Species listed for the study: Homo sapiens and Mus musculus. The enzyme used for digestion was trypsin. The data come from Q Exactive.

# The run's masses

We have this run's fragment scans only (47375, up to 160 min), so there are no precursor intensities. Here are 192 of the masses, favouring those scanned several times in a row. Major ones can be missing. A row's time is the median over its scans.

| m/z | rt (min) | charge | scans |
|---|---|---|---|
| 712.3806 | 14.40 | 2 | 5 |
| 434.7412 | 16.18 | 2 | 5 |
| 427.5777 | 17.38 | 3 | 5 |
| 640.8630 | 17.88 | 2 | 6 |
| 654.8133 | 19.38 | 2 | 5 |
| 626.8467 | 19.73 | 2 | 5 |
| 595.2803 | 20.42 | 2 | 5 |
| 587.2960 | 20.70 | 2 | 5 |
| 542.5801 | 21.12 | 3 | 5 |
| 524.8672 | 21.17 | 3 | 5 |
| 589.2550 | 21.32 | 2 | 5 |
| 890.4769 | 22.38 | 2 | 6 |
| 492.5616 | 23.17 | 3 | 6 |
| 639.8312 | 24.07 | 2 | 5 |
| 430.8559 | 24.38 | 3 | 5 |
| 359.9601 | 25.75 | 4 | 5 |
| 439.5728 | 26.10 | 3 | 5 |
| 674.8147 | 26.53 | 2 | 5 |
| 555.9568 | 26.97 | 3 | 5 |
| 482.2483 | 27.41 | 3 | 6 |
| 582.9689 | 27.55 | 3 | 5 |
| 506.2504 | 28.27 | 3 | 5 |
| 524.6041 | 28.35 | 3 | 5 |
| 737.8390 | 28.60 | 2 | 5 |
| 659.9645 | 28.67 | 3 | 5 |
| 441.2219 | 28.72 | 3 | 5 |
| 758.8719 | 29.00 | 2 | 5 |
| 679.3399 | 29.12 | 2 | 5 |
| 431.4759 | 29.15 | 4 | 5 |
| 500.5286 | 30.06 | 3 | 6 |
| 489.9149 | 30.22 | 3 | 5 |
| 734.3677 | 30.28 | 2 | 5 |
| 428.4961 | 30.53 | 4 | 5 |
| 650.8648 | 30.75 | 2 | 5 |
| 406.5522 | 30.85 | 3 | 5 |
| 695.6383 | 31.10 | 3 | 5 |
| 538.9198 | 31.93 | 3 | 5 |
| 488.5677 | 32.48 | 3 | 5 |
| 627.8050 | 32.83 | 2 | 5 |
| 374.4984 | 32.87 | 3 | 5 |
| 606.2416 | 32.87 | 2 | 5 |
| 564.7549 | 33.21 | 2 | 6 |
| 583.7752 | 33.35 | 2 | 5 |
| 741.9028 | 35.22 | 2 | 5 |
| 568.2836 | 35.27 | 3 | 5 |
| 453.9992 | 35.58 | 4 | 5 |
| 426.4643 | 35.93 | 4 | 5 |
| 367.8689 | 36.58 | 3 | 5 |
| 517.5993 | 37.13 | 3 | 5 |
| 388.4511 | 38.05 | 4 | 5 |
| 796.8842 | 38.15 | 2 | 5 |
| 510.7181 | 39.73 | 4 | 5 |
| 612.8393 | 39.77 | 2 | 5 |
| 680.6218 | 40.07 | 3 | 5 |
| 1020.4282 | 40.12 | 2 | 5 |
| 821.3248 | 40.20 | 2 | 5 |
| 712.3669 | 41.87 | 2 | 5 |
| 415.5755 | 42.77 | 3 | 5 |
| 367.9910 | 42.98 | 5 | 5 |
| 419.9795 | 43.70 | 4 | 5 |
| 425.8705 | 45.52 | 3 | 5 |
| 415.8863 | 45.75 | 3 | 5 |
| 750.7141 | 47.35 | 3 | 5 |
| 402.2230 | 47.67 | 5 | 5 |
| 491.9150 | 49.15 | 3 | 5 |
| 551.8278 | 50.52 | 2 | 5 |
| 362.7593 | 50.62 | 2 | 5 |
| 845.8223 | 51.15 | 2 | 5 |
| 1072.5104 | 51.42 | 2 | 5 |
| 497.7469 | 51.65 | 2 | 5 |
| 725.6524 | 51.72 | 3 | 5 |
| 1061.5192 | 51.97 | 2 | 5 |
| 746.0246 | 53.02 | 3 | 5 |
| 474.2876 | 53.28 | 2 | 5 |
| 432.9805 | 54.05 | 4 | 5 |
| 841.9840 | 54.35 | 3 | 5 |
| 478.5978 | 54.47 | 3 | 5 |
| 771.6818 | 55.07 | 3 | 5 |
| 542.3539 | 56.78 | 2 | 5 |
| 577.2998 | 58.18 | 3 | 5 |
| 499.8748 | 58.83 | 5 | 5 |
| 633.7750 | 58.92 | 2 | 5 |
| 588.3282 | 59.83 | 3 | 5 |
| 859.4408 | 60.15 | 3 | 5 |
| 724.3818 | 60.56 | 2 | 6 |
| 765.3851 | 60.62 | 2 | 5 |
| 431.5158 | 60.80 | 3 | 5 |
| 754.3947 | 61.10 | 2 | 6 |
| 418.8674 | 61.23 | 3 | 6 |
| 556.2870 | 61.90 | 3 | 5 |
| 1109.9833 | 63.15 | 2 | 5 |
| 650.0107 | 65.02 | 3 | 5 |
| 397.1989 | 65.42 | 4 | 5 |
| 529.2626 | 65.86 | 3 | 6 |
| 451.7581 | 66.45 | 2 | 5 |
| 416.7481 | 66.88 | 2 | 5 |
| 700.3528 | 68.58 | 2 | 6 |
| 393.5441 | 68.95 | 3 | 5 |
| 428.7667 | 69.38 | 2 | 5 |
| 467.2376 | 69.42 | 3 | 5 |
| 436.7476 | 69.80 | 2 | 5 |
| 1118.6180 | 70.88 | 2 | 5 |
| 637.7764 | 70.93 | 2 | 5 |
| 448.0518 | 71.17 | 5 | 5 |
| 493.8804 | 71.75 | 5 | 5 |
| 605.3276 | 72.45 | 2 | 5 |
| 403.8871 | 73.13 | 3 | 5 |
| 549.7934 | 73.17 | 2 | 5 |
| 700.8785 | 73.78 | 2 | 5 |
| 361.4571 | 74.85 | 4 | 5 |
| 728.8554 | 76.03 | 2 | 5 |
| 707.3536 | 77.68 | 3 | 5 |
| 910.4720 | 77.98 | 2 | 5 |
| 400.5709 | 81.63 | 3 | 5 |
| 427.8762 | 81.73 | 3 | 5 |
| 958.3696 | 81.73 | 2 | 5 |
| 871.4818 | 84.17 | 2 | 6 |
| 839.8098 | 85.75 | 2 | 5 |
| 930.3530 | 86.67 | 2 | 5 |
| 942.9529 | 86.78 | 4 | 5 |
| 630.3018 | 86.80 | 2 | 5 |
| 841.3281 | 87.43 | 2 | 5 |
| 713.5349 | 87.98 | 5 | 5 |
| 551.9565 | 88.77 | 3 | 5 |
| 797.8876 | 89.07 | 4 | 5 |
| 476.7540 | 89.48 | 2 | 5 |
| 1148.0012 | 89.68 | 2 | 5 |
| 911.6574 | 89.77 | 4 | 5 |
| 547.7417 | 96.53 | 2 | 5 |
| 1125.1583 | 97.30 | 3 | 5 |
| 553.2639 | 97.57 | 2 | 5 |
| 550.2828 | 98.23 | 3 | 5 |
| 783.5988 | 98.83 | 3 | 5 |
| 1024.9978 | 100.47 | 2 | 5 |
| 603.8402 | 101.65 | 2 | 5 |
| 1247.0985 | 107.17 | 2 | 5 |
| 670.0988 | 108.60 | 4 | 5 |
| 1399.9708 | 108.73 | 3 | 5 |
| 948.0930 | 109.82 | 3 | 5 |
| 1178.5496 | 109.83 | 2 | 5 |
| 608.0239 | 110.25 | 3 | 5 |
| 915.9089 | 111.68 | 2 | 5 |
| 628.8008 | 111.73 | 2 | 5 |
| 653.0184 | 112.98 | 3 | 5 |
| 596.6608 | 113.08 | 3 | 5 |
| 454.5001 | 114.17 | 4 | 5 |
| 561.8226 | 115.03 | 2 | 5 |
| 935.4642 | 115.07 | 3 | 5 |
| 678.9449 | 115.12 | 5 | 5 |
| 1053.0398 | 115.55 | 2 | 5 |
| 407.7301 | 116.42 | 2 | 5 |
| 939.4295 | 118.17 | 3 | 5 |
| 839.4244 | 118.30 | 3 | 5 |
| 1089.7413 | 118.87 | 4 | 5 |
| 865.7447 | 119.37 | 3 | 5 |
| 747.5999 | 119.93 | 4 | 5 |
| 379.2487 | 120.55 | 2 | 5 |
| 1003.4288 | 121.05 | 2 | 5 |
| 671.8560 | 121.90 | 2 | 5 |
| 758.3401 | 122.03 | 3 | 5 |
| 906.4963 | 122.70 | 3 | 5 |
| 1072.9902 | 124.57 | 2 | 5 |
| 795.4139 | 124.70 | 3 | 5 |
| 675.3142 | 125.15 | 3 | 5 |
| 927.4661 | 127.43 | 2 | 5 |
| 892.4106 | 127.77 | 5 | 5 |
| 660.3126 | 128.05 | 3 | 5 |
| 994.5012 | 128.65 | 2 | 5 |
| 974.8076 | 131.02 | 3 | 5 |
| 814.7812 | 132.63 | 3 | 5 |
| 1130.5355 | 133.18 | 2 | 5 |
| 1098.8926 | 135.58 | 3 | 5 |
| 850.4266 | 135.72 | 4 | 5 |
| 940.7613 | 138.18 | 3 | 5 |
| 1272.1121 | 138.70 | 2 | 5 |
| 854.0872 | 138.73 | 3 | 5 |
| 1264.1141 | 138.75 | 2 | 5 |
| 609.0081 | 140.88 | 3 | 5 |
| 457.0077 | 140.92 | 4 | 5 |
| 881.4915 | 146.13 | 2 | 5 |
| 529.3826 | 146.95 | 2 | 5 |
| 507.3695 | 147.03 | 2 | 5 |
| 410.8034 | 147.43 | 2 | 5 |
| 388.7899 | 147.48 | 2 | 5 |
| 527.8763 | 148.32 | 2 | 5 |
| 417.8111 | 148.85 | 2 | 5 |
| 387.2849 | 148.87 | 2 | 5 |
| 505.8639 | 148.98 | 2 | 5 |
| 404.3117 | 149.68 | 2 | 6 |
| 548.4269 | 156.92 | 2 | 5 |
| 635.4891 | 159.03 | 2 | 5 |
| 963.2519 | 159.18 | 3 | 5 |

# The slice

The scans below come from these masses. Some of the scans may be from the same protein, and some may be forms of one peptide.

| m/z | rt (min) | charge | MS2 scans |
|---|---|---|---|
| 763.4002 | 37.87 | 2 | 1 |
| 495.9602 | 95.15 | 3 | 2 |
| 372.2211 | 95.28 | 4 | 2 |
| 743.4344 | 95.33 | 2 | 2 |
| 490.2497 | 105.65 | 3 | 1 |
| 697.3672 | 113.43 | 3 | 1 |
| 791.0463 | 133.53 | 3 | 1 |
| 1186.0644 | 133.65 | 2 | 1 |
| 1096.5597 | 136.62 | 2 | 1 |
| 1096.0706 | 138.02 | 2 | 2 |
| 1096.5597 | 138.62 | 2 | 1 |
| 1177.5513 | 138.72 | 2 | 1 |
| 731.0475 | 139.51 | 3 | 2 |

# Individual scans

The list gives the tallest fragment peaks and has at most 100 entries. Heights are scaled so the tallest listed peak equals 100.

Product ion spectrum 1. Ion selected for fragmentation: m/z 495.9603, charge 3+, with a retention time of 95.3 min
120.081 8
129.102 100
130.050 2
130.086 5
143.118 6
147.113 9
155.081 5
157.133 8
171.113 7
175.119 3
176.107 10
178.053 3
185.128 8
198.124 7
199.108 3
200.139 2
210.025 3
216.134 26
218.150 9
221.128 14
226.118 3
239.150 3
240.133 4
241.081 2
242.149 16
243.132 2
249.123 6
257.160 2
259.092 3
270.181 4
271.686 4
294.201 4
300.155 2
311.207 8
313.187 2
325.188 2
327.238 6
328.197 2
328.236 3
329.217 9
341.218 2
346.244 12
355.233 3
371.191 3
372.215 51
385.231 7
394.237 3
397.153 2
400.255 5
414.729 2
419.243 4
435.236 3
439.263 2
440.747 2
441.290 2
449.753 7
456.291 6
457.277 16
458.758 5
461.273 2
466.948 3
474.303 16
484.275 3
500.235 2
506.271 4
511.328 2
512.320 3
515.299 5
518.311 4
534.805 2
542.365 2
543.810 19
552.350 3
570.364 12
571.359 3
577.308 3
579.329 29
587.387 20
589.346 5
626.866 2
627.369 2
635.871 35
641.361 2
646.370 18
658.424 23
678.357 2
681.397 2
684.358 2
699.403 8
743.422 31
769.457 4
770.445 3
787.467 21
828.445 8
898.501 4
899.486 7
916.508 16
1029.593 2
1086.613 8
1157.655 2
Fragment matches: y1 +K 147.113 | y2 +A 218.150 | y3 +K 346.244 | y4 +Q 474.303 | y5 +L 587.387 | y6 +A 658.424 | y7 +E 787.467 | y7++ 394.237 | y8 +E 916.508 | y8++ 458.758 | y9 +L 1029.593 | y9++ 515.299 | y10 +G 1086.613 | y10++ 543.810 | y11 +A 1157.655 | y11++ 579.329 | y12++ +L 635.871 | y13+++ +K 466.948 | b2 +SK 216.134 | b3 +L 329.217 | b4 +A 400.255 | b5 +G 457.277 | b6 +L 570.364 | b7 +E 699.403 | b8 +E 828.445 | b8++ 414.729 | b9 +A 899.486 | y1-H2O 129.102 | y1-NH3 130.086 | y2-H2O 200.139 | y3-H2O 328.236 | y4-H2O 456.291 | y7-H2O 769.457 | y7-NH3 770.445 | y7-H2O++ 385.231 | y8-H2O 898.501 | y8-H2O++ 449.753 | y10-H2O++ 534.805 | y12-H2O++ 626.866 | b2-H2O 198.124 | b2-NH3 199.108 | b3-H2O 311.207 | b5-H2O 439.263 | b6-H2O 552.350 | b7-H2O 681.397 | a6 542.365 | internal GL-CO 143.118 | internal LA-CO 157.133 | internal GL 171.113 | internal LA 185.128 | internal EE-H2O 241.081 | internal LQ 242.149 | internal LE 243.132 | internal QK 257.160 | internal EE 259.092 | internal GLE 300.155 | internal ALQ 313.187 | internal QKA 328.197 | internal LAGL 355.233 | internal AGLE 371.191 | y12-H2O++ isotope 627.369
First choice: SKLAGLEEALQKAK
Est. probability: 99%
Other candidates: none in contention

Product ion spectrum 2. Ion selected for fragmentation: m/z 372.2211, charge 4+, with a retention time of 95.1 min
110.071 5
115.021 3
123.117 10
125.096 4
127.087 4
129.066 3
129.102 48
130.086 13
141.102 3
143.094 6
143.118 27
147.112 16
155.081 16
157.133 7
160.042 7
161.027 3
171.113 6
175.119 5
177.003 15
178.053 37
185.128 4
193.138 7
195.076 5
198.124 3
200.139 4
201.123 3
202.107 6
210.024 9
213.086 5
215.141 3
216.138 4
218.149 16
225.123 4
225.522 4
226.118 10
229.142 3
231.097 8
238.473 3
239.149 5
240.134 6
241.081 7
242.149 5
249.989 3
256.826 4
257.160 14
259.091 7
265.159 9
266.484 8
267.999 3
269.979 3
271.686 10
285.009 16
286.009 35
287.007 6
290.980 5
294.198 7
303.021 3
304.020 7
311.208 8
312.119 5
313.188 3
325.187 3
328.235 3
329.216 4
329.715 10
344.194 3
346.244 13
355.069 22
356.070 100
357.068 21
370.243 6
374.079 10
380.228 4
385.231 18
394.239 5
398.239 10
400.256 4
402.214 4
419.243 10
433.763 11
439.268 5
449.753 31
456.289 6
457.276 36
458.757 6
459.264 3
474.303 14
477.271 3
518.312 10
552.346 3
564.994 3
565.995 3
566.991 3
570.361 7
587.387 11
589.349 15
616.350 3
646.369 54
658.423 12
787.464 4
The same neutral mass as scan 1, in a different charge state and at about the same time. The peaks in common include that scan's y2, y3, y4, y5, y6, y7, y7++ and y8++.
Fragment matches: y1 +K 147.112 | y2 +A 218.149 | y3 +K 346.244 | y4 +Q 474.303 | y5 +L 587.387 | y5++ 294.198 | y6 +A 658.423 | y6++ 329.715 | y7 +E 787.464 | y7++ 394.239 | y8++ +E 458.757 | b3 +SKL 329.216 | b4 +A 400.256 | b5 +G 457.276 | b5++ 229.142 | b6 +L 570.361 | y1-H2O 129.102 | y1-NH3 130.086 | y2-H2O 200.139 | y2-NH3 201.123 | y3-H2O 328.235 | y4-H2O 456.289 | y7-H2O++ 385.231 | y8-H2O++ 449.753 | b2-H2O 198.124 | b3-H2O 311.208 | b5-H2O 439.268 | b6-H2O 552.346 | internal LAG 242.149 | internal ALQ 313.188 | internal LQK 370.243
First choice: SKLAGLEEALQKAK
Est. probability: 99%
Other candidates: none in contention

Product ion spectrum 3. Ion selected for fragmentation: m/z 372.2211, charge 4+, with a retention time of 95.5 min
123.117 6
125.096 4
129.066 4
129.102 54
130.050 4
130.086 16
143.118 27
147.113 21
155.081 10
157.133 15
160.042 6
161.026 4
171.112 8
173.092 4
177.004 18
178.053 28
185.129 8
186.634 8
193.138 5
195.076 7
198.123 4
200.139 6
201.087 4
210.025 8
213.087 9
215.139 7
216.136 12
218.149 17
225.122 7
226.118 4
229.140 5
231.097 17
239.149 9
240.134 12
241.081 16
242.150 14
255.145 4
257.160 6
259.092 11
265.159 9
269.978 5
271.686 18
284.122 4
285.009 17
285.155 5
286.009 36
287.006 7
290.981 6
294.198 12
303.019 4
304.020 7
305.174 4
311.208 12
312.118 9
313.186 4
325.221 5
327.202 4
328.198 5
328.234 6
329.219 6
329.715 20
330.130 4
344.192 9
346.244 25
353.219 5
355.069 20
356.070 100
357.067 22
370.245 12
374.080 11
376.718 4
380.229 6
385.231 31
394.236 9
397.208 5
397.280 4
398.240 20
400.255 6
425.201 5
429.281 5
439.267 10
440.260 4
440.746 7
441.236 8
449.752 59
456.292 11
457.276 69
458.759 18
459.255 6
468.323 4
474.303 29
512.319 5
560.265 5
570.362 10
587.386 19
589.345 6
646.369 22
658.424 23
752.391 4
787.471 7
Same precursor as scan 2 and at about the same time. The peaks in common include that scan's y4, y5, y5++, y6, y6++, y7, y7++ and y8++.
Fragment matches: y1 +K 147.113 | y2 +A 218.149 | y3 +K 346.244 | y4 +Q 474.303 | y5 +L 587.386 | y5++ 294.198 | y6 +A 658.424 | y6++ 329.715 | y7 +E 787.471 | y7++ 394.236 | y8++ +E 458.759 | b2 +SK 216.136 | b3 +L 329.219 | b4 +A 400.255 | b5 +G 457.276 | b5++ 229.140 | b6 +L 570.362 | y1-H2O 129.102 | y1-NH3 130.086 | y2-H2O 200.139 | y3-H2O 328.234 | y4-H2O 456.292 | y7-H2O++ 385.231 | y8-H2O++ 449.752 | b2-H2O 198.123 | b3-H2O 311.208 | b5-H2O 439.267 | b9-H2O++ 441.236 | a5 429.281 | internal LAG 242.150 | internal EEA-H2O 312.118 | internal ALQ 313.186 | internal QKA 328.198 | internal EEA 330.130 | internal LQK 370.245
First choice: SKLAGLEEALQKAK
Est. probability: 99%
Other candidates: none in contention

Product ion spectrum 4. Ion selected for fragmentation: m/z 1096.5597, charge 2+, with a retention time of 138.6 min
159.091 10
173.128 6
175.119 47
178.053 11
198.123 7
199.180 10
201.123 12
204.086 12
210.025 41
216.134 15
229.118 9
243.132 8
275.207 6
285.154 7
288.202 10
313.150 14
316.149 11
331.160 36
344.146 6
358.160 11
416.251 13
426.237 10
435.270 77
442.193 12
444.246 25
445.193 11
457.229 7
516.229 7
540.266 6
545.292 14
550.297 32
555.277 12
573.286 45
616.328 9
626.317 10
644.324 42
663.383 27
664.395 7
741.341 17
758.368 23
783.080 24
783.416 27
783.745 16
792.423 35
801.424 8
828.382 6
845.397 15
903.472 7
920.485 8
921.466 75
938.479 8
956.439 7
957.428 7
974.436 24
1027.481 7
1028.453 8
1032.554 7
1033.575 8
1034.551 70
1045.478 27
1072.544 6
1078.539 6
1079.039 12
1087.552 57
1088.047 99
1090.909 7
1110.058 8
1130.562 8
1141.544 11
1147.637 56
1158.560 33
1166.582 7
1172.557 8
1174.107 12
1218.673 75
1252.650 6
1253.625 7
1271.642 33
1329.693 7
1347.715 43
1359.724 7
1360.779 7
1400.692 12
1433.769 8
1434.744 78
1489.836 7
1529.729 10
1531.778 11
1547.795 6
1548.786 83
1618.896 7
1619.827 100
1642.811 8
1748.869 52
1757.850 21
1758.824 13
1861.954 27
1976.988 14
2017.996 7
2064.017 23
Fragment matches: y1 +R 175.119 | y2 +L 288.202 | y3 +F 435.270 | y4 +D 550.297 | y5 +I 663.383 | y6 +E 792.423 | y7 +Q(deam) 921.466 | y8 +I 1034.551 | y9 +L 1147.637 | y10 +A 1218.673 | y11 +E 1347.715 | y12 +S 1434.744 | y13 +N 1548.786 | y14 +A 1619.827 | y15 +E 1748.869 | y16 +L 1861.954 | y17 +D 1976.988 | y18 +S 2064.017 | b2 +KS 216.134 | b3 +D 331.160 | b4 +L 444.246 | b5 +E 573.286 | b6 +A 644.324 | b7 +N 758.368 | b8 +S 845.397 | b9 +E 974.436 | b10 +A 1045.478 | b11 +L 1158.560 | b12 +I 1271.642 | b13 +Q(deam) 1400.692 | b14 +E 1529.729 | b15 +I 1642.811 | b16 +D 1757.850 | b18 +FL 2017.996 | y11-H2O 1329.693 | b2-H2O 198.123 | b3-H2O 313.150 | b4-H2O 426.237 | b5-H2O 555.277 | b6-H2O 626.317 | b7-NH3 741.341 | b9-H2O 956.439 | b10-NH3 1028.453 | b11-NH3 1141.544 | b12-H2O 1253.625 | a4 416.251 | a5 545.292 | a6 616.328 | a11 1130.562 | prec-H2O++ 1087.552 | prec-NH3++ 1088.047 | internal DL-CO 201.123 | internal DL 229.118 | internal LE 243.132 | internal SDL 316.149 | internal DLE 358.160 | internal SDLE 445.193
First choice: KSDLEANSEALIQ(deam)EIDFLR
Est. probability: 99%
Other candidates: none in contention

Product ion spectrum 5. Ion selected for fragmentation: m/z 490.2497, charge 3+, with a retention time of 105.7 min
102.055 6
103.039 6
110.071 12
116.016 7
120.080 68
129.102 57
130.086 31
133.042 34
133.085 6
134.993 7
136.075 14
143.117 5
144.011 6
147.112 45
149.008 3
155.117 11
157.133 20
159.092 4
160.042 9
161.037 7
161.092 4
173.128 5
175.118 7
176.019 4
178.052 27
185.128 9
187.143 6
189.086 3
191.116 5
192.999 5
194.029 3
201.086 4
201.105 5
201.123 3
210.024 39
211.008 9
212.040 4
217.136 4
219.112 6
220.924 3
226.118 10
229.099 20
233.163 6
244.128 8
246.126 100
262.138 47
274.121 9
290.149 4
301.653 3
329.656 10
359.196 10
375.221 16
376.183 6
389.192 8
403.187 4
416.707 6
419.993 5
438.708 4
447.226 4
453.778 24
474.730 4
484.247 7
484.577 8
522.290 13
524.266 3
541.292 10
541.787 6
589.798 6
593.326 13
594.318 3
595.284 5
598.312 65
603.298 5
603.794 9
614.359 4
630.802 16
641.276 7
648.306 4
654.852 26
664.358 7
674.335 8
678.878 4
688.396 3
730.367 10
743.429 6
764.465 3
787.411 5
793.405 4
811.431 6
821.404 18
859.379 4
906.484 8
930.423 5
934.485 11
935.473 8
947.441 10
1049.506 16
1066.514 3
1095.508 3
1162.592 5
Fragment matches: y1 +K 147.112 | y2 +D 262.138 | y3 +I 375.221 | y4 +F 522.290 | y5 +A 593.326 | y6 +A 664.358 | y7 +F 811.431 | y9++ +NR 541.292 | y10++ +N 598.312 | y11++ +L 654.852 | b2 +C(cam)L 274.121 | b5++ +NNR 329.656 | b6++ +F 403.187 | b7++ +A 438.708 | b8 +A 947.441 | y1-H2O 129.102 | y1-NH3 130.086 | y2-H2O 244.128 | y10-NH3++ 589.798 | b5-NH3 641.276 | b7-NH3 859.379 | b8-NH3 930.423 | a1 133.042 | a2 246.126 | prec-H2O+++ 484.247 | prec-NH3+++ 484.577 | internal FA-CO 191.116 | internal FA 219.112 | internal FAA 290.149 | internal FID 376.183 | imm F 120.080
First choice: C(cam)LNNRFAAFIDK
Est. probability: 99%
Other candidates: none in contention

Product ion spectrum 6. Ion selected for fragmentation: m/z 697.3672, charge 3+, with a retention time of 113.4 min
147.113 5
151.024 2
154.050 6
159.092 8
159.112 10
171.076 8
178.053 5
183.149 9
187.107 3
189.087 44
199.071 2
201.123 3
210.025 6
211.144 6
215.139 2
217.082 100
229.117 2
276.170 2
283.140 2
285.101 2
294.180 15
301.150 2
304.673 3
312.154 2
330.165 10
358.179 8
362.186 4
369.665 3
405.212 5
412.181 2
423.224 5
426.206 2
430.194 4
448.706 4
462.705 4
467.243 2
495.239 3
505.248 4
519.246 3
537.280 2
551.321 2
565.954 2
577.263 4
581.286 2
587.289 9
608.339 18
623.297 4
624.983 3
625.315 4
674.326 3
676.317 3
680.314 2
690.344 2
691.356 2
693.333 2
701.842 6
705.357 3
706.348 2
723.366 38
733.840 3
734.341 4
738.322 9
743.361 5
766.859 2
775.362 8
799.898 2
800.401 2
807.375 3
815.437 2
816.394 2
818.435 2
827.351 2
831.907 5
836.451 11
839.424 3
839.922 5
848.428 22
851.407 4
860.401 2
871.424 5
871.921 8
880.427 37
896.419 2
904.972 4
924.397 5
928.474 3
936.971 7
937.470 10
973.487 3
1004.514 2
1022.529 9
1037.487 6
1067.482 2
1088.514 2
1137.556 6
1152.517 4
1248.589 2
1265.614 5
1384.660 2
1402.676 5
Fragment matches: no ion series assigned
First choice: unidentified

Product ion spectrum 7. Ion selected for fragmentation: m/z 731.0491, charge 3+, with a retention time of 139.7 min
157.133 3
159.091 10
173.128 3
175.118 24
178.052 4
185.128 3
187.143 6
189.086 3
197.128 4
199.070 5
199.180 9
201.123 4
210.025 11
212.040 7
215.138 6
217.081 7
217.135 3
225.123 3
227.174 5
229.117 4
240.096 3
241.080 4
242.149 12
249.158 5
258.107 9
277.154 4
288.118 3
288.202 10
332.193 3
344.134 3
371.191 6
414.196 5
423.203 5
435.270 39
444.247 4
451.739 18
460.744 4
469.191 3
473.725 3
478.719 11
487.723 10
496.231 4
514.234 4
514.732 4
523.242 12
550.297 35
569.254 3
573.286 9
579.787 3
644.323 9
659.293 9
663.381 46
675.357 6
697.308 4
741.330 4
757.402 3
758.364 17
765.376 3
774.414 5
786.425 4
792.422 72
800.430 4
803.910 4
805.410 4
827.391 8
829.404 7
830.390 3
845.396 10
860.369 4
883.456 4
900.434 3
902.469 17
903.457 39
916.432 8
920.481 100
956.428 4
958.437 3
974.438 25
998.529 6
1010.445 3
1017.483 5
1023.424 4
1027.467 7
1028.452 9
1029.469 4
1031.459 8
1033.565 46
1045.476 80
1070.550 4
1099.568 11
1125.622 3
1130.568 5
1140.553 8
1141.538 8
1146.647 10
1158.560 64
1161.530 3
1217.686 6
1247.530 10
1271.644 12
Compared with scan 4, this peptide measures about 0.98 Da lighter. Recurring here: scan 4's b11, b12, y1, y2, y3, y4, y5 and y6. Moved by the same mass: that scan's y7 to 920.481, y8 to 1033.565, y9 to 1146.647, y10 to 1217.686.
Fragment matches: y1 +R 175.118 | y2 +L 288.202 | y3 +F 435.270 | y4 +D 550.297 | y5 +I 663.381 | y5++ 332.193 | y6 +E 792.422 | y7 +Q 920.481 | y7++ 460.744 | y8 +I 1033.565 | y9 +L 1146.647 | y10 +A 1217.686 | b4 444.247 | b5 +E 573.286 | b6 +A 644.323 | b7 +N 758.364 | b8 +S 845.396 | b8++ 423.203 | b9 +E 974.438 | b9++ 487.723 | b10 +A 1045.476 | b10++ 523.242 | b11 +L 1158.560 | b11++ 579.787 | b12 +I 1271.644 | y7-H2O 902.469 | y7-NH3 903.457 | y7-H2O++ 451.739 | b8-H2O 827.391 | b8-H2O++ 414.196 | b9-H2O 956.428 | b9-H2O++ 478.719 | b10-H2O 1027.467 | b10-NH3 1028.452 | b10-H2O++ 514.234 | b10-NH3++ 514.732 | b11-H2O 1140.553 | b11-NH3 1141.538 | a10 1017.483 | a11 1130.568 | internal AL-CO 157.133 | internal AL 185.128 | internal SE-CO 189.086 | internal SE-H2O 199.070 | internal LI-CO 199.180 | internal DL-CO 201.123 | internal SE 217.081 | internal LI 227.174 | internal DL 229.117 | internal QE-H2O 240.096 | internal IQ 242.149 | internal QE 258.107 | internal SEA 288.118 | internal IQE 371.191
First choice: KSDLEANSEALIQEIDFLR
Est. probability: 99%
Other candidates: none in contention

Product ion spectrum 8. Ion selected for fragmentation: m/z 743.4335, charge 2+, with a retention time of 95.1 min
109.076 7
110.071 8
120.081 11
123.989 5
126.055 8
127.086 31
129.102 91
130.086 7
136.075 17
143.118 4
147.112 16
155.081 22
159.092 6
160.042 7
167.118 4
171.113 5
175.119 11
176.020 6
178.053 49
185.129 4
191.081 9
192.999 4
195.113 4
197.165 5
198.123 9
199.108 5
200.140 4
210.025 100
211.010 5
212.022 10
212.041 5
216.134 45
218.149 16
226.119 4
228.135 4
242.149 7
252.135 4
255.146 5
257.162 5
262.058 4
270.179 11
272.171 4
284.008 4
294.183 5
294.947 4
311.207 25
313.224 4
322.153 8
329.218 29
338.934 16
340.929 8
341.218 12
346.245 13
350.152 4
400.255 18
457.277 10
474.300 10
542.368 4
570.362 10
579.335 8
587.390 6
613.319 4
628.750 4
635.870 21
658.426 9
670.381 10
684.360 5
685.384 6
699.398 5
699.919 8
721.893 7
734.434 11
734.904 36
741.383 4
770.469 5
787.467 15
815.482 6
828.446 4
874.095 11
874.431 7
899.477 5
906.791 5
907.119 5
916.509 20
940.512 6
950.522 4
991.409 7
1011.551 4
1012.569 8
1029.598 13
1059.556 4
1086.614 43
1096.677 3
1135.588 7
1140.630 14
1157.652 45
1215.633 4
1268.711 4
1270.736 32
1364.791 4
Same neutral mass as scan 2, in a different charge state and at about the same time. Recurring here: that scan's b6, y1, y2, y3, y4, y5, y6 and y7.
Fragment matches: y1 +K 147.112 | y2 +A 218.149 | y3 +K 346.245 | y4 +Q 474.300 | y5 +L 587.390 | y6 +A 658.426 | y7 +E 787.467 | y8 +E 916.509 | y9 +L 1029.598 | y10 +G 1086.614 | y11 +A 1157.652 | y11++ 579.335 | y12 +L 1270.736 | y12++ 635.870 | y13++ +K 699.919 | b2 +SK 216.134 | b3 +L 329.218 | b4 +A 400.255 | b5 +G 457.277 | b6 +L 570.362 | b7 +E 699.398 | b8 +E 828.446 | b9 +A 899.477 | b10 +L 1012.569 | b11 +Q 1140.630 | b12 +K 1268.711 | b13++ +A 670.381 | y1-H2O 129.102 | y1-NH3 130.086 | y2-H2O 200.140 | b2-H2O 198.123 | b2-NH3 199.108 | b3-H2O 311.207 | a6 542.368 | prec-H2O++ 734.434 | internal GL-CO 143.118 | internal GL 171.113 | internal LA 185.129 | internal LQ 242.149 | internal QK 257.162 | internal KLA 313.224
First choice: SKLAGLEEALQKAK
Est. probability: 99%
Other candidates: none in contention

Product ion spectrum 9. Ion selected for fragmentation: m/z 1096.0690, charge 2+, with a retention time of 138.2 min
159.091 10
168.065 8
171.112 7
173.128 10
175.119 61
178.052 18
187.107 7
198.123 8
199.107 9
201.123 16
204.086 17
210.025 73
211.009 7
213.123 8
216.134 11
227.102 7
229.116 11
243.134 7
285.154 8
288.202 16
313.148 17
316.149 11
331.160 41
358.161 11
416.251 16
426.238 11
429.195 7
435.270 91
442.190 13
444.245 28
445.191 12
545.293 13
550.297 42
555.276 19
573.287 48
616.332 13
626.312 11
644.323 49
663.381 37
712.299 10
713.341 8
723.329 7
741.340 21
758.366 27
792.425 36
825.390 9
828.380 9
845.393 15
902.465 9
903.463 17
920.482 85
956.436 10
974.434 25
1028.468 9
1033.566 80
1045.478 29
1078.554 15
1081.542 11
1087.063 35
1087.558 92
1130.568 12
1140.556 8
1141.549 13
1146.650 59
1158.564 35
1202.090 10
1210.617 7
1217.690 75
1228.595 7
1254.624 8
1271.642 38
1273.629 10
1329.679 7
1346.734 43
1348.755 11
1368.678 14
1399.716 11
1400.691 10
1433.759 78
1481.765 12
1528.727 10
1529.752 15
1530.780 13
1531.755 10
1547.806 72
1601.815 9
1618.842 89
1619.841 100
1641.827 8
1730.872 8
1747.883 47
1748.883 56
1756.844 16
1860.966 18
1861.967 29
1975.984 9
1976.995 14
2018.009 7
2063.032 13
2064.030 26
Same neutral mass as scan 7, at another charge. Recurring here: that scan's y3, y4, y5, y6, y7, y8, y9 and y10.
Fragment matches: y1 +R 175.119 | y2 +L 288.202 | y3 +F 435.270 | y4 +D 550.297 | y5 +I 663.381 | y6 +E 792.425 | y7 +Q 920.482 | y8 +I 1033.566 | y9 +L 1146.650 | y10 +A 1217.690 | y11 +E 1346.734 | y12 +S 1433.759 | y13 +N 1547.806 | y14 +A 1618.842 | y15 +E 1747.883 | y16 +L 1860.966 | y17 +D 1975.984 | y18 +S 2063.032 | b2 +KS 216.134 | b3 +D 331.160 | b4 +L 444.245 | b5 +E 573.287 | b6 +A 644.323 | b7 +N 758.366 | b8 +S 845.393 | b9 +E 974.434 | b10 +A 1045.478 | b11 +L 1158.564 | b12 +I 1271.642 | b13 +Q 1399.716 | b15 +EI 1641.827 | b16 +D 1756.844 | y7-H2O 902.465 | y7-NH3 903.463 | y13-NH3 1530.780 | y14-NH3 1601.815 | b2-H2O 198.123 | b2-NH3 199.107 | b3-H2O 313.148 | b4-H2O 426.238 | b5-H2O 555.276 | b6-H2O 626.312 | b7-NH3 741.340 | b8-NH3 828.380 | b9-H2O 956.436 | b11-H2O 1140.556 | b12-NH3 1254.624 | a4 416.251 | a5 545.293 | a6 616.332 | a11 1130.568 | prec-H2O++ 1087.063 | prec-NH3++ 1087.558 | internal DL-CO 201.123 | internal DL 229.116 | internal LE 243.134 | internal SDL 316.149 | internal DLE 358.161 | internal DLEA 429.195 | internal SDLE 445.191 | y14 isotope 1619.841 | y15 isotope 1748.883 | y16 isotope 1861.967 | y17 isotope 1976.995 | y18 isotope 2064.030
First choice: KSDLEANSEALIQEIDFLR
Est. probability: 99%
Other candidates: none in contention

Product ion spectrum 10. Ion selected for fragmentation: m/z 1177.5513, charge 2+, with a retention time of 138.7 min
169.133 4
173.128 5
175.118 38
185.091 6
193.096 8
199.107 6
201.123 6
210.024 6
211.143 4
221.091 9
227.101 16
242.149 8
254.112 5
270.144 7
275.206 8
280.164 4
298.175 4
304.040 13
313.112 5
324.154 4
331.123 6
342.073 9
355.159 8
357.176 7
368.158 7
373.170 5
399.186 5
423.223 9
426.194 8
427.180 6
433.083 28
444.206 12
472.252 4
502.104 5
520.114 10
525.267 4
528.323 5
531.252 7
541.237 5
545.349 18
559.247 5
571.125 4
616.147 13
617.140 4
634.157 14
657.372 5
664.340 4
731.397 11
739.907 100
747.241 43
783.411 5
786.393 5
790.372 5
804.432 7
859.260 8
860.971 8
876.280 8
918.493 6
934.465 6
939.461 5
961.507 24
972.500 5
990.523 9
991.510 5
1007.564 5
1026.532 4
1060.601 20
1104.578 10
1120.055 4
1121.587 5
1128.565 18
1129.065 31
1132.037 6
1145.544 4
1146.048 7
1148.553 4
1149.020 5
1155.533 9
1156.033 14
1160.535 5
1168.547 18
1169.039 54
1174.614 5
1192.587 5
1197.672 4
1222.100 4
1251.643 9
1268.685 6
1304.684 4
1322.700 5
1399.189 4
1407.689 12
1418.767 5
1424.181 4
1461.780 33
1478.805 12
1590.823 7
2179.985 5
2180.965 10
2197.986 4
Fragment matches: y1 +R 175.118 | y4 +TLR 545.349 | y8 1007.564 | y12 1478.805 | y12++ 739.907 | y13++ +E 804.432 | y14++ +L 860.971 | y16++ +SN 961.507 | b2 +C(pyrocam)C(cam) 304.040 | b3 +E 433.083 | b4 +S 520.114 | b5 +N 634.157 | b6 +L 747.241 | b7 +E 876.280 | b18 2179.985 | y4-NH3 528.323 | y9-NH3 1104.578 | y10-NH3 1251.643 | y12-NH3 1461.780 | y12-NH3++ 731.397 | y13-NH3 1590.823 | b4-H2O 502.104 | b5-H2O 616.147 | b7-NH3 859.260 | prec-H2O++ 1168.547 | prec-NH3++ 1169.039 | internal GY-CO 193.096 | internal EP-CO 199.107 | internal PL 211.143 | internal GY 221.091 | internal EP 227.101 | internal ESN-H2O 313.112 | internal ESN 331.123 | internal NLE 357.176 | internal ESNL 444.206 | internal PLFN 472.252
First choice: C(pyrocam)C(cam)ESNLEPLFNGYIETLRR
Est. probability: 90%
Other candidates: none in contention

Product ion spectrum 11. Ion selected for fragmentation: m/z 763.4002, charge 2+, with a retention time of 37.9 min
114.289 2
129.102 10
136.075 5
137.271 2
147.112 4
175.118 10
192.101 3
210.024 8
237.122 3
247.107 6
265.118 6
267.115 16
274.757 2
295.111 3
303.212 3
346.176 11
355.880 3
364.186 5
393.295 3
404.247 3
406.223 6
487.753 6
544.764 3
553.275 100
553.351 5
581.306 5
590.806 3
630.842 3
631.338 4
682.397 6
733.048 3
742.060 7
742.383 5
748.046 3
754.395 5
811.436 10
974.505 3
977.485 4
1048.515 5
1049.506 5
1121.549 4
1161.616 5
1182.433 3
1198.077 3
Fragment matches: y1 +K 147.112 | y3 +EK 404.247 | y8 977.485 | y9 +A 1048.515 | y10 +L 1161.616 | y10++ 581.306 | y11++ +V 630.842 | b2 +YT 265.118 | b3 +V 364.186 | b10 1121.549 | y1-H2O 129.102 | b2-H2O 247.107 | b3-H2O 346.176 | a2 237.122 | prec-NH3++ 754.395 | imm Y 136.075 | y11++ isotope 631.338
First choice: YTVLAENKSDEKK with an M+1 precursor
Est. probability: 99%
Other candidates: none in contention
Source protein: Splicing factor, suppressor of white-apricot homolog (SFSWAP, Q12872, Homo sapiens)

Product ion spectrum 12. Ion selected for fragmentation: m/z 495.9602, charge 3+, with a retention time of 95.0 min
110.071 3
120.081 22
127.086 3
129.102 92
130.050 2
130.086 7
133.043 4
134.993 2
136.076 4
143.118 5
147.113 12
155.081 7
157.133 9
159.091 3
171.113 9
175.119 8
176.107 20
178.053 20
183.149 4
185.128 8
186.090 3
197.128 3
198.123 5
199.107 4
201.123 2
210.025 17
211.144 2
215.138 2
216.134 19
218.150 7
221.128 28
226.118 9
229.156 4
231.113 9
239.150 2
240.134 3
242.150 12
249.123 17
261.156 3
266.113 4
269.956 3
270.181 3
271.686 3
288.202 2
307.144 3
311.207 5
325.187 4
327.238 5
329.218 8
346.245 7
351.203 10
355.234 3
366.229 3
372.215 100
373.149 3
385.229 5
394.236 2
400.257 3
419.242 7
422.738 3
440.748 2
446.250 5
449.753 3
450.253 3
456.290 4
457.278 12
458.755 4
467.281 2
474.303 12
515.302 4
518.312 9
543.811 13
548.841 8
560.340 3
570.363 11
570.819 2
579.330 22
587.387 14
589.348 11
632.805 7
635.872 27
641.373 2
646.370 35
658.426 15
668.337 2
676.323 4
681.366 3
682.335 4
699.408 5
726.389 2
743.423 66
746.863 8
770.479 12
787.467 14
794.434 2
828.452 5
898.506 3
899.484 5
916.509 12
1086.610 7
Same precursor as scan 1 and at about the same time. Shared peaks include scan 1's y7++, y8, y8++, y9++, y10, y10++, y11++ and y12++.
Fragment matches: y1 +K 147.113 | y2 +A 218.150 | y3 +K 346.245 | y4 +Q 474.303 | y5 +L 587.387 | y6 +A 658.426 | y7 +E 787.467 | y7++ 394.236 | y8 +E 916.509 | y8++ 458.755 | y9++ +L 515.302 | y10 +G 1086.610 | y10++ 543.811 | y11++ +A 579.330 | y12++ +L 635.872 | b2 +SK 216.134 | b3 +L 329.218 | b4 +A 400.257 | b5 +G 457.278 | b6 +L 570.363 | b7 +E 699.408 | b8 +E 828.452 | b9 +A 899.484 | b11++ +LQ 570.819 | y1-H2O 129.102 | y1-NH3 130.086 | y2-NH3 201.123 | y4-H2O 456.290 | y7-H2O++ 385.229 | y8-H2O 898.506 | y8-H2O++ 449.753 | b2-H2O 198.123 | b2-NH3 199.107 | b3-H2O 311.207 | internal LAG 242.150 | internal LAGL 355.234 | y8-H2O++ isotope 450.253
First choice: SKLAGLEEALQKAK
Est. probability: 99%
Other candidates: none in contention

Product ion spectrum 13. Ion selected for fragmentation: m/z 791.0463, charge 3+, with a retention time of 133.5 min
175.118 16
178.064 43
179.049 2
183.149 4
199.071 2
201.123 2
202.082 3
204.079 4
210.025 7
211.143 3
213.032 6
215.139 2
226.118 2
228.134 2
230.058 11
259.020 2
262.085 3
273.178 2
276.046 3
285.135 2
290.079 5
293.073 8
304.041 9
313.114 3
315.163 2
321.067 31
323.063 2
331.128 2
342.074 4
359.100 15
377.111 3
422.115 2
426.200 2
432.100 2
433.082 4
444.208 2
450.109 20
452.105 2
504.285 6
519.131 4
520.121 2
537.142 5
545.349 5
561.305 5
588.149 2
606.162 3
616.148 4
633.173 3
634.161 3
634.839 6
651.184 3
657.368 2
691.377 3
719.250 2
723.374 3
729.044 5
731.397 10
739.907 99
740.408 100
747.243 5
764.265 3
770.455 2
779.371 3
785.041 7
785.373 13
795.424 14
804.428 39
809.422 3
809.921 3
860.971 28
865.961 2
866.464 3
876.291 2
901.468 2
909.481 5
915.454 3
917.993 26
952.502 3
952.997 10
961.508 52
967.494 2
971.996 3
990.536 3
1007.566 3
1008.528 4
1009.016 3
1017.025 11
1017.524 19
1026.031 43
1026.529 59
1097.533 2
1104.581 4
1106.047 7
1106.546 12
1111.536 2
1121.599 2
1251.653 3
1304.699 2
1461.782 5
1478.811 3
Compared with scan 10, the neutral mass is about 17.03 Da heavier. Recurring here: that scan's y1, y4, y8, y12, y12++, y13++, y14++ and y16++. Shifted by that mass: that scan's b2 to 321.067, b3 to 450.109, b4 to 537.142, b5 to 651.184, b6 to 764.265.
Fragment matches: y1 +R 175.118 | y4 +TLR 545.349 | y4++ 273.178 | y8 1007.566 | y8++ 504.285 | y9 +N 1121.599 | y9++ 561.305 | y10++ +F 634.839 | y11++ +L 691.377 | y12 +P 1478.811 | y12++ 739.907 | y13++ +E 804.428 | y14++ +L 860.971 | y15++ +N 917.993 | y16++ +S 961.508 | y17++ +E 1026.031 | y18++ +C(cam) 1106.047 | b2 +C(cam)C(cam) 321.067 | b3 +E 450.109 | b4 +S 537.142 | b5 +N 651.184 | b6 +L 764.265 | y5-NH3 657.368 | y6-NH3 770.455 | y8-NH3 990.536 | y9-NH3 1104.581 | y10-NH3 1251.653 | y12-NH3 1461.782 | y12-NH3++ 731.397 | y13-H2O++ 795.424 | y15-NH3++ 909.481 | y16-H2O++ 952.502 | y16-NH3++ 952.997 | y17-H2O++ 1017.025 | y17-NH3++ 1017.524 | y18-NH3++ 1097.533 | b3-H2O 432.100 | b4-H2O 519.131 | b5-H2O 633.173 | b5-NH3 634.161 | b6-NH3 747.243 | b7-NH3 876.291 | a2 293.073 | a3 422.115 | prec-H2O+++ 785.041 | prec-NH3+++ 785.373 | internal PL-CO 183.149 | internal SN 202.082 | internal PL 211.143 | internal TL 215.139 | internal NL 228.134 | internal C(cam)E-CO 262.085 | internal C(cam)E 290.079 | internal SNL 315.163 | internal C(cam)ES-H2O 359.100 | internal C(cam)ES 377.111 | internal ESNL 444.208 | y12++ isotope 740.408 | y17++ isotope 1026.529 | y18++ isotope 1106.546
First choice: C(cam)C(cam)ESNLEPLFNGYIETLRR
Est. probability: 99%
Other candidates: none in contention

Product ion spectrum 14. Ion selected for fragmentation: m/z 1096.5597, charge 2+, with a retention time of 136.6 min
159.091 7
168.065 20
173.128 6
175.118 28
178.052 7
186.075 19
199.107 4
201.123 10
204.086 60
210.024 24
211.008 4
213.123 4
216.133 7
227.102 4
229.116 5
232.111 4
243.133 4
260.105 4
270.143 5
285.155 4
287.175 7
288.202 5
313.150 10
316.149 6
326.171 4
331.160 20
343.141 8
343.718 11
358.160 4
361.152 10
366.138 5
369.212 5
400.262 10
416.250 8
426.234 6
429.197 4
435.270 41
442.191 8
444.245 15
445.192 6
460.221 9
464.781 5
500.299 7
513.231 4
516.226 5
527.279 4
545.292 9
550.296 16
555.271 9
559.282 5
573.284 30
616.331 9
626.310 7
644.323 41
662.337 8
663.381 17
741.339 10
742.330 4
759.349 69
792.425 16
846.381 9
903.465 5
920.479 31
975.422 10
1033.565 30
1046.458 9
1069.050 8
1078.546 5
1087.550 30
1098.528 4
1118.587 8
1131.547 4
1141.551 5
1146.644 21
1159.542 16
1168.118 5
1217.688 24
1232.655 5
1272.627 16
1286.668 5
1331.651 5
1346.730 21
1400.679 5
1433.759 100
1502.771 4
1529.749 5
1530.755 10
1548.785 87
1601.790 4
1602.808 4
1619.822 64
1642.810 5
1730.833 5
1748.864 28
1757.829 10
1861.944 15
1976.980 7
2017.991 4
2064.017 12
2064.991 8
Same precursor as scan 4, but 2 min earlier. A modification may sit on another residue here, which would move the fragments between the two sites. The peaks in common include that scan's y5, y6, y13, y14, y15, y16, y17 and y18.
Fragment matches: y1 +R 175.118 | y2 +L 288.202 | y3 +F 435.270 | y4 +D 550.296 | y5 +I 663.381 | y6 +E 792.425 | y7 +Q 920.479 | y8 +I 1033.565 | y9 +L 1146.644 | y10 +A 1217.688 | y11 +E 1346.730 | y12 +S 1433.759 | y13 +N(deam) 1548.785 | y14 +A 1619.822 | y15 +E 1748.864 | y16 +L 1861.944 | y17 +D 1976.980 | y18 +S 2064.017 | b2 +KS 216.133 | b3 +D 331.160 | b4 +L 444.245 | b5 +E 573.284 | b6 +A 644.323 | b7 +N(deam) 759.349 | b8 +S 846.381 | b9 +E 975.422 | b10 +A 1046.458 | b11 +L 1159.542 | b12 +I 1272.627 | b13 +Q 1400.679 | b15 +EI 1642.810 | b16 +D 1757.829 | b18 +FL 2017.991 | y14-NH3 1602.808 | b2-NH3 199.107 | b3-H2O 313.150 | b4-H2O 426.234 | b5-H2O 555.271 | b6-H2O 626.310 | b7-H2O 741.339 | a4 416.250 | a5 545.292 | a6 616.331 | a11 1131.547 | prec-H2O++ 1087.550 | internal DL-CO 201.123 | internal DL 229.116 | internal LE 243.133 | internal SDL 316.149 | internal DLE 358.160 | internal DLEA 429.197 | internal SDLE 445.192
First choice: KSDLEAN(deam)SEALIQEIDFLR
Est. probability: 99%
Other candidates: none in contention

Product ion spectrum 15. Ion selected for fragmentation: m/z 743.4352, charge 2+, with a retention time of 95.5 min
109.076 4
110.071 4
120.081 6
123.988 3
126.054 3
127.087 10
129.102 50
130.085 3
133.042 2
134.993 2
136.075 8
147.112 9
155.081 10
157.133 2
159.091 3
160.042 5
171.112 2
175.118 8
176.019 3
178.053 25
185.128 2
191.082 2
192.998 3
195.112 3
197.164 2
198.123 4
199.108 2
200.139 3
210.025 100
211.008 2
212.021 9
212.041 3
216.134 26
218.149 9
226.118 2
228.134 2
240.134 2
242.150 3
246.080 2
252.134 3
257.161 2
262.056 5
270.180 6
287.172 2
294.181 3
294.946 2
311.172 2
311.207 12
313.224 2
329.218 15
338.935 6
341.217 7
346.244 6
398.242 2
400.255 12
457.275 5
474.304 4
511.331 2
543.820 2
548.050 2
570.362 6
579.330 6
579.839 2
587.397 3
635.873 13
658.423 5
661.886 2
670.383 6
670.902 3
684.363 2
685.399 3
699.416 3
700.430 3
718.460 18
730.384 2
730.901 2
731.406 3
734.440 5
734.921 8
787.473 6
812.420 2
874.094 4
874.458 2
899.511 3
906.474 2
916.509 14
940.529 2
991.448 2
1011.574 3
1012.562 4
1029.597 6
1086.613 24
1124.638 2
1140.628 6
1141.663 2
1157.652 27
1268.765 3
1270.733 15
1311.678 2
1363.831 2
Same neutral mass as scan 2, at another charge and at about the same time. Recurring here: scan 2's b5, b6, y1, y2, y3, y4, y6 and y7.
Fragment matches: y1 +K 147.112 | y2 +A 218.149 | y3 +K 346.244 | y4 +Q 474.304 | y6 +AL 658.423 | y7 +E 787.473 | y8 +E 916.509 | y9 +L 1029.597 | y10 +G 1086.613 | y11 +A 1157.652 | y11++ 579.330 | y12 +L 1270.733 | y12++ 635.873 | b2 +SK 216.134 | b3 +L 329.218 | b4 +A 400.255 | b5 +G 457.275 | b6 +L 570.362 | b10 1012.562 | b11 +Q 1140.628 | b13++ +KA 670.383 | y1-H2O 129.102 | y1-NH3 130.085 | y2-H2O 200.139 | y9-H2O 1011.574 | b2-H2O 198.123 | b2-NH3 199.108 | b3-H2O 311.207 | prec-NH3++ 734.921 | internal LA-CO 157.133 | internal GL 171.112 | internal LA 185.128 | internal LQ 242.150 | internal QK 257.161 | internal KLA 313.224
First choice: SKLAGLEEALQKAK
Est. probability: 99%
Other candidates: none in contention

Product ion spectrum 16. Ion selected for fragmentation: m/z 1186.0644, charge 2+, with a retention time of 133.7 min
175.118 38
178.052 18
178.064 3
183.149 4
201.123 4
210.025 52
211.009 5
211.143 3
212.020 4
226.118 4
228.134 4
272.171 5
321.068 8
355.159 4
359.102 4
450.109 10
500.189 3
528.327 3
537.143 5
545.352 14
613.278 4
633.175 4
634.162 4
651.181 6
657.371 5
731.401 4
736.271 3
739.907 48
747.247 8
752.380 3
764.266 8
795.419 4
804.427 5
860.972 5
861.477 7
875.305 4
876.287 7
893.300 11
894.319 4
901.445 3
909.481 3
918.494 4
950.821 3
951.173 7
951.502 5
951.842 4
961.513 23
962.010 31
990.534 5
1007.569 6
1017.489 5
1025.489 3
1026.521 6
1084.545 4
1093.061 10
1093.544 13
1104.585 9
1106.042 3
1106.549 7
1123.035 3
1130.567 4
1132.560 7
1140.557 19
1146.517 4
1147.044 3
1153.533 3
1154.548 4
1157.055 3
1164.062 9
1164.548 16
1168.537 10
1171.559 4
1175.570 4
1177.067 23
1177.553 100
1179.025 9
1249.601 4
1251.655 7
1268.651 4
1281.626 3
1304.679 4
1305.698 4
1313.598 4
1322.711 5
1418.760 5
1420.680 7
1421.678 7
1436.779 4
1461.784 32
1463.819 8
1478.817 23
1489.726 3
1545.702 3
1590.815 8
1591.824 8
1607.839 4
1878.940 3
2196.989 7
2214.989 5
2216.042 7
Same neutral mass as scan 13, in a different charge state and at about the same time. The peaks in common include scan 13's y4, y8, y12, y12++, y13++, y14++, y16++ and y18++.
Fragment matches: y1 +R 175.118 | y4 +TLR 545.352 | y8 1007.569 | y10 +FN 1268.651 | y12 +PL 1478.817 | y12++ 739.907 | y13 +E 1607.839 | y13++ 804.427 | y14++ +L 860.972 | y16++ +SN 961.513 | y18++ +C(cam)E 1106.042 | b2 +C(cam)C(cam) 321.068 | b3 +E 450.109 | b4 +S 537.143 | b5 +N 651.181 | b6 +L 764.266 | b7 +E 893.300 | b18 2196.989 | y4-NH3 528.327 | y5-NH3 657.371 | y8-NH3 990.534 | y9-NH3 1104.585 | y10-NH3 1251.655 | y12-NH3 1461.784 | y12-NH3++ 731.401 | y13-NH3 1590.815 | y13-H2O++ 795.419 | y15-NH3++ 909.481 | b5-H2O 633.175 | b5-NH3 634.162 | b6-NH3 747.247 | b7-H2O 875.305 | b7-NH3 876.287 | a6 736.271 | prec-H2O++ 1177.067 | prec-NH3++ 1177.553 | internal PL-CO 183.149 | internal PL 211.143 | internal NL 228.134 | y14++ isotope 861.477 | y16++ isotope 962.010 | y18++ isotope 1106.549 | y13-NH3 isotope 1591.824
First choice: C(cam)C(cam)ESNLEPLFNGYIETLRR
Est. probability: 99%
Other candidates: none in contention

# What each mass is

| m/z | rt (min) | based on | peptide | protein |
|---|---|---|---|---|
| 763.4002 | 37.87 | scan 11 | YTVLAENKSDEKK with an M+1 precursor | SFSWAP |
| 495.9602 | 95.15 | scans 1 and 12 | SKLAGLEEALQKAK | - |
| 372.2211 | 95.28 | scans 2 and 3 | SKLAGLEEALQKAK | - |
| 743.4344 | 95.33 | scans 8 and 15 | SKLAGLEEALQKAK | - |
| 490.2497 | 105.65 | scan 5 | C(cam)LNNRFAAFIDK | - |
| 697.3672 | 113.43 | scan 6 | unknown | - |
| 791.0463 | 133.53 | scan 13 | C(cam)C(cam)ESNLEPLFNGYIETLRR | - |
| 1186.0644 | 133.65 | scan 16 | C(cam)C(cam)ESNLEPLFNGYIETLRR | - |
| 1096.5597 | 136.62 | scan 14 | KSDLEAN(deam)SEALIQEIDFLR | - |
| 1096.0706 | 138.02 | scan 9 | KSDLEANSEALIQEIDFLR | - |
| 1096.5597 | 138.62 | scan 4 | KSDLEANSEALIQ(deam)EIDFLR | - |
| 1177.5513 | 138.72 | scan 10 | C(pyrocam)C(cam)ESNLEPLFNGYIETLRR | - |
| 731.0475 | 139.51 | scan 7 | KSDLEANSEALIQEIDFLR | - |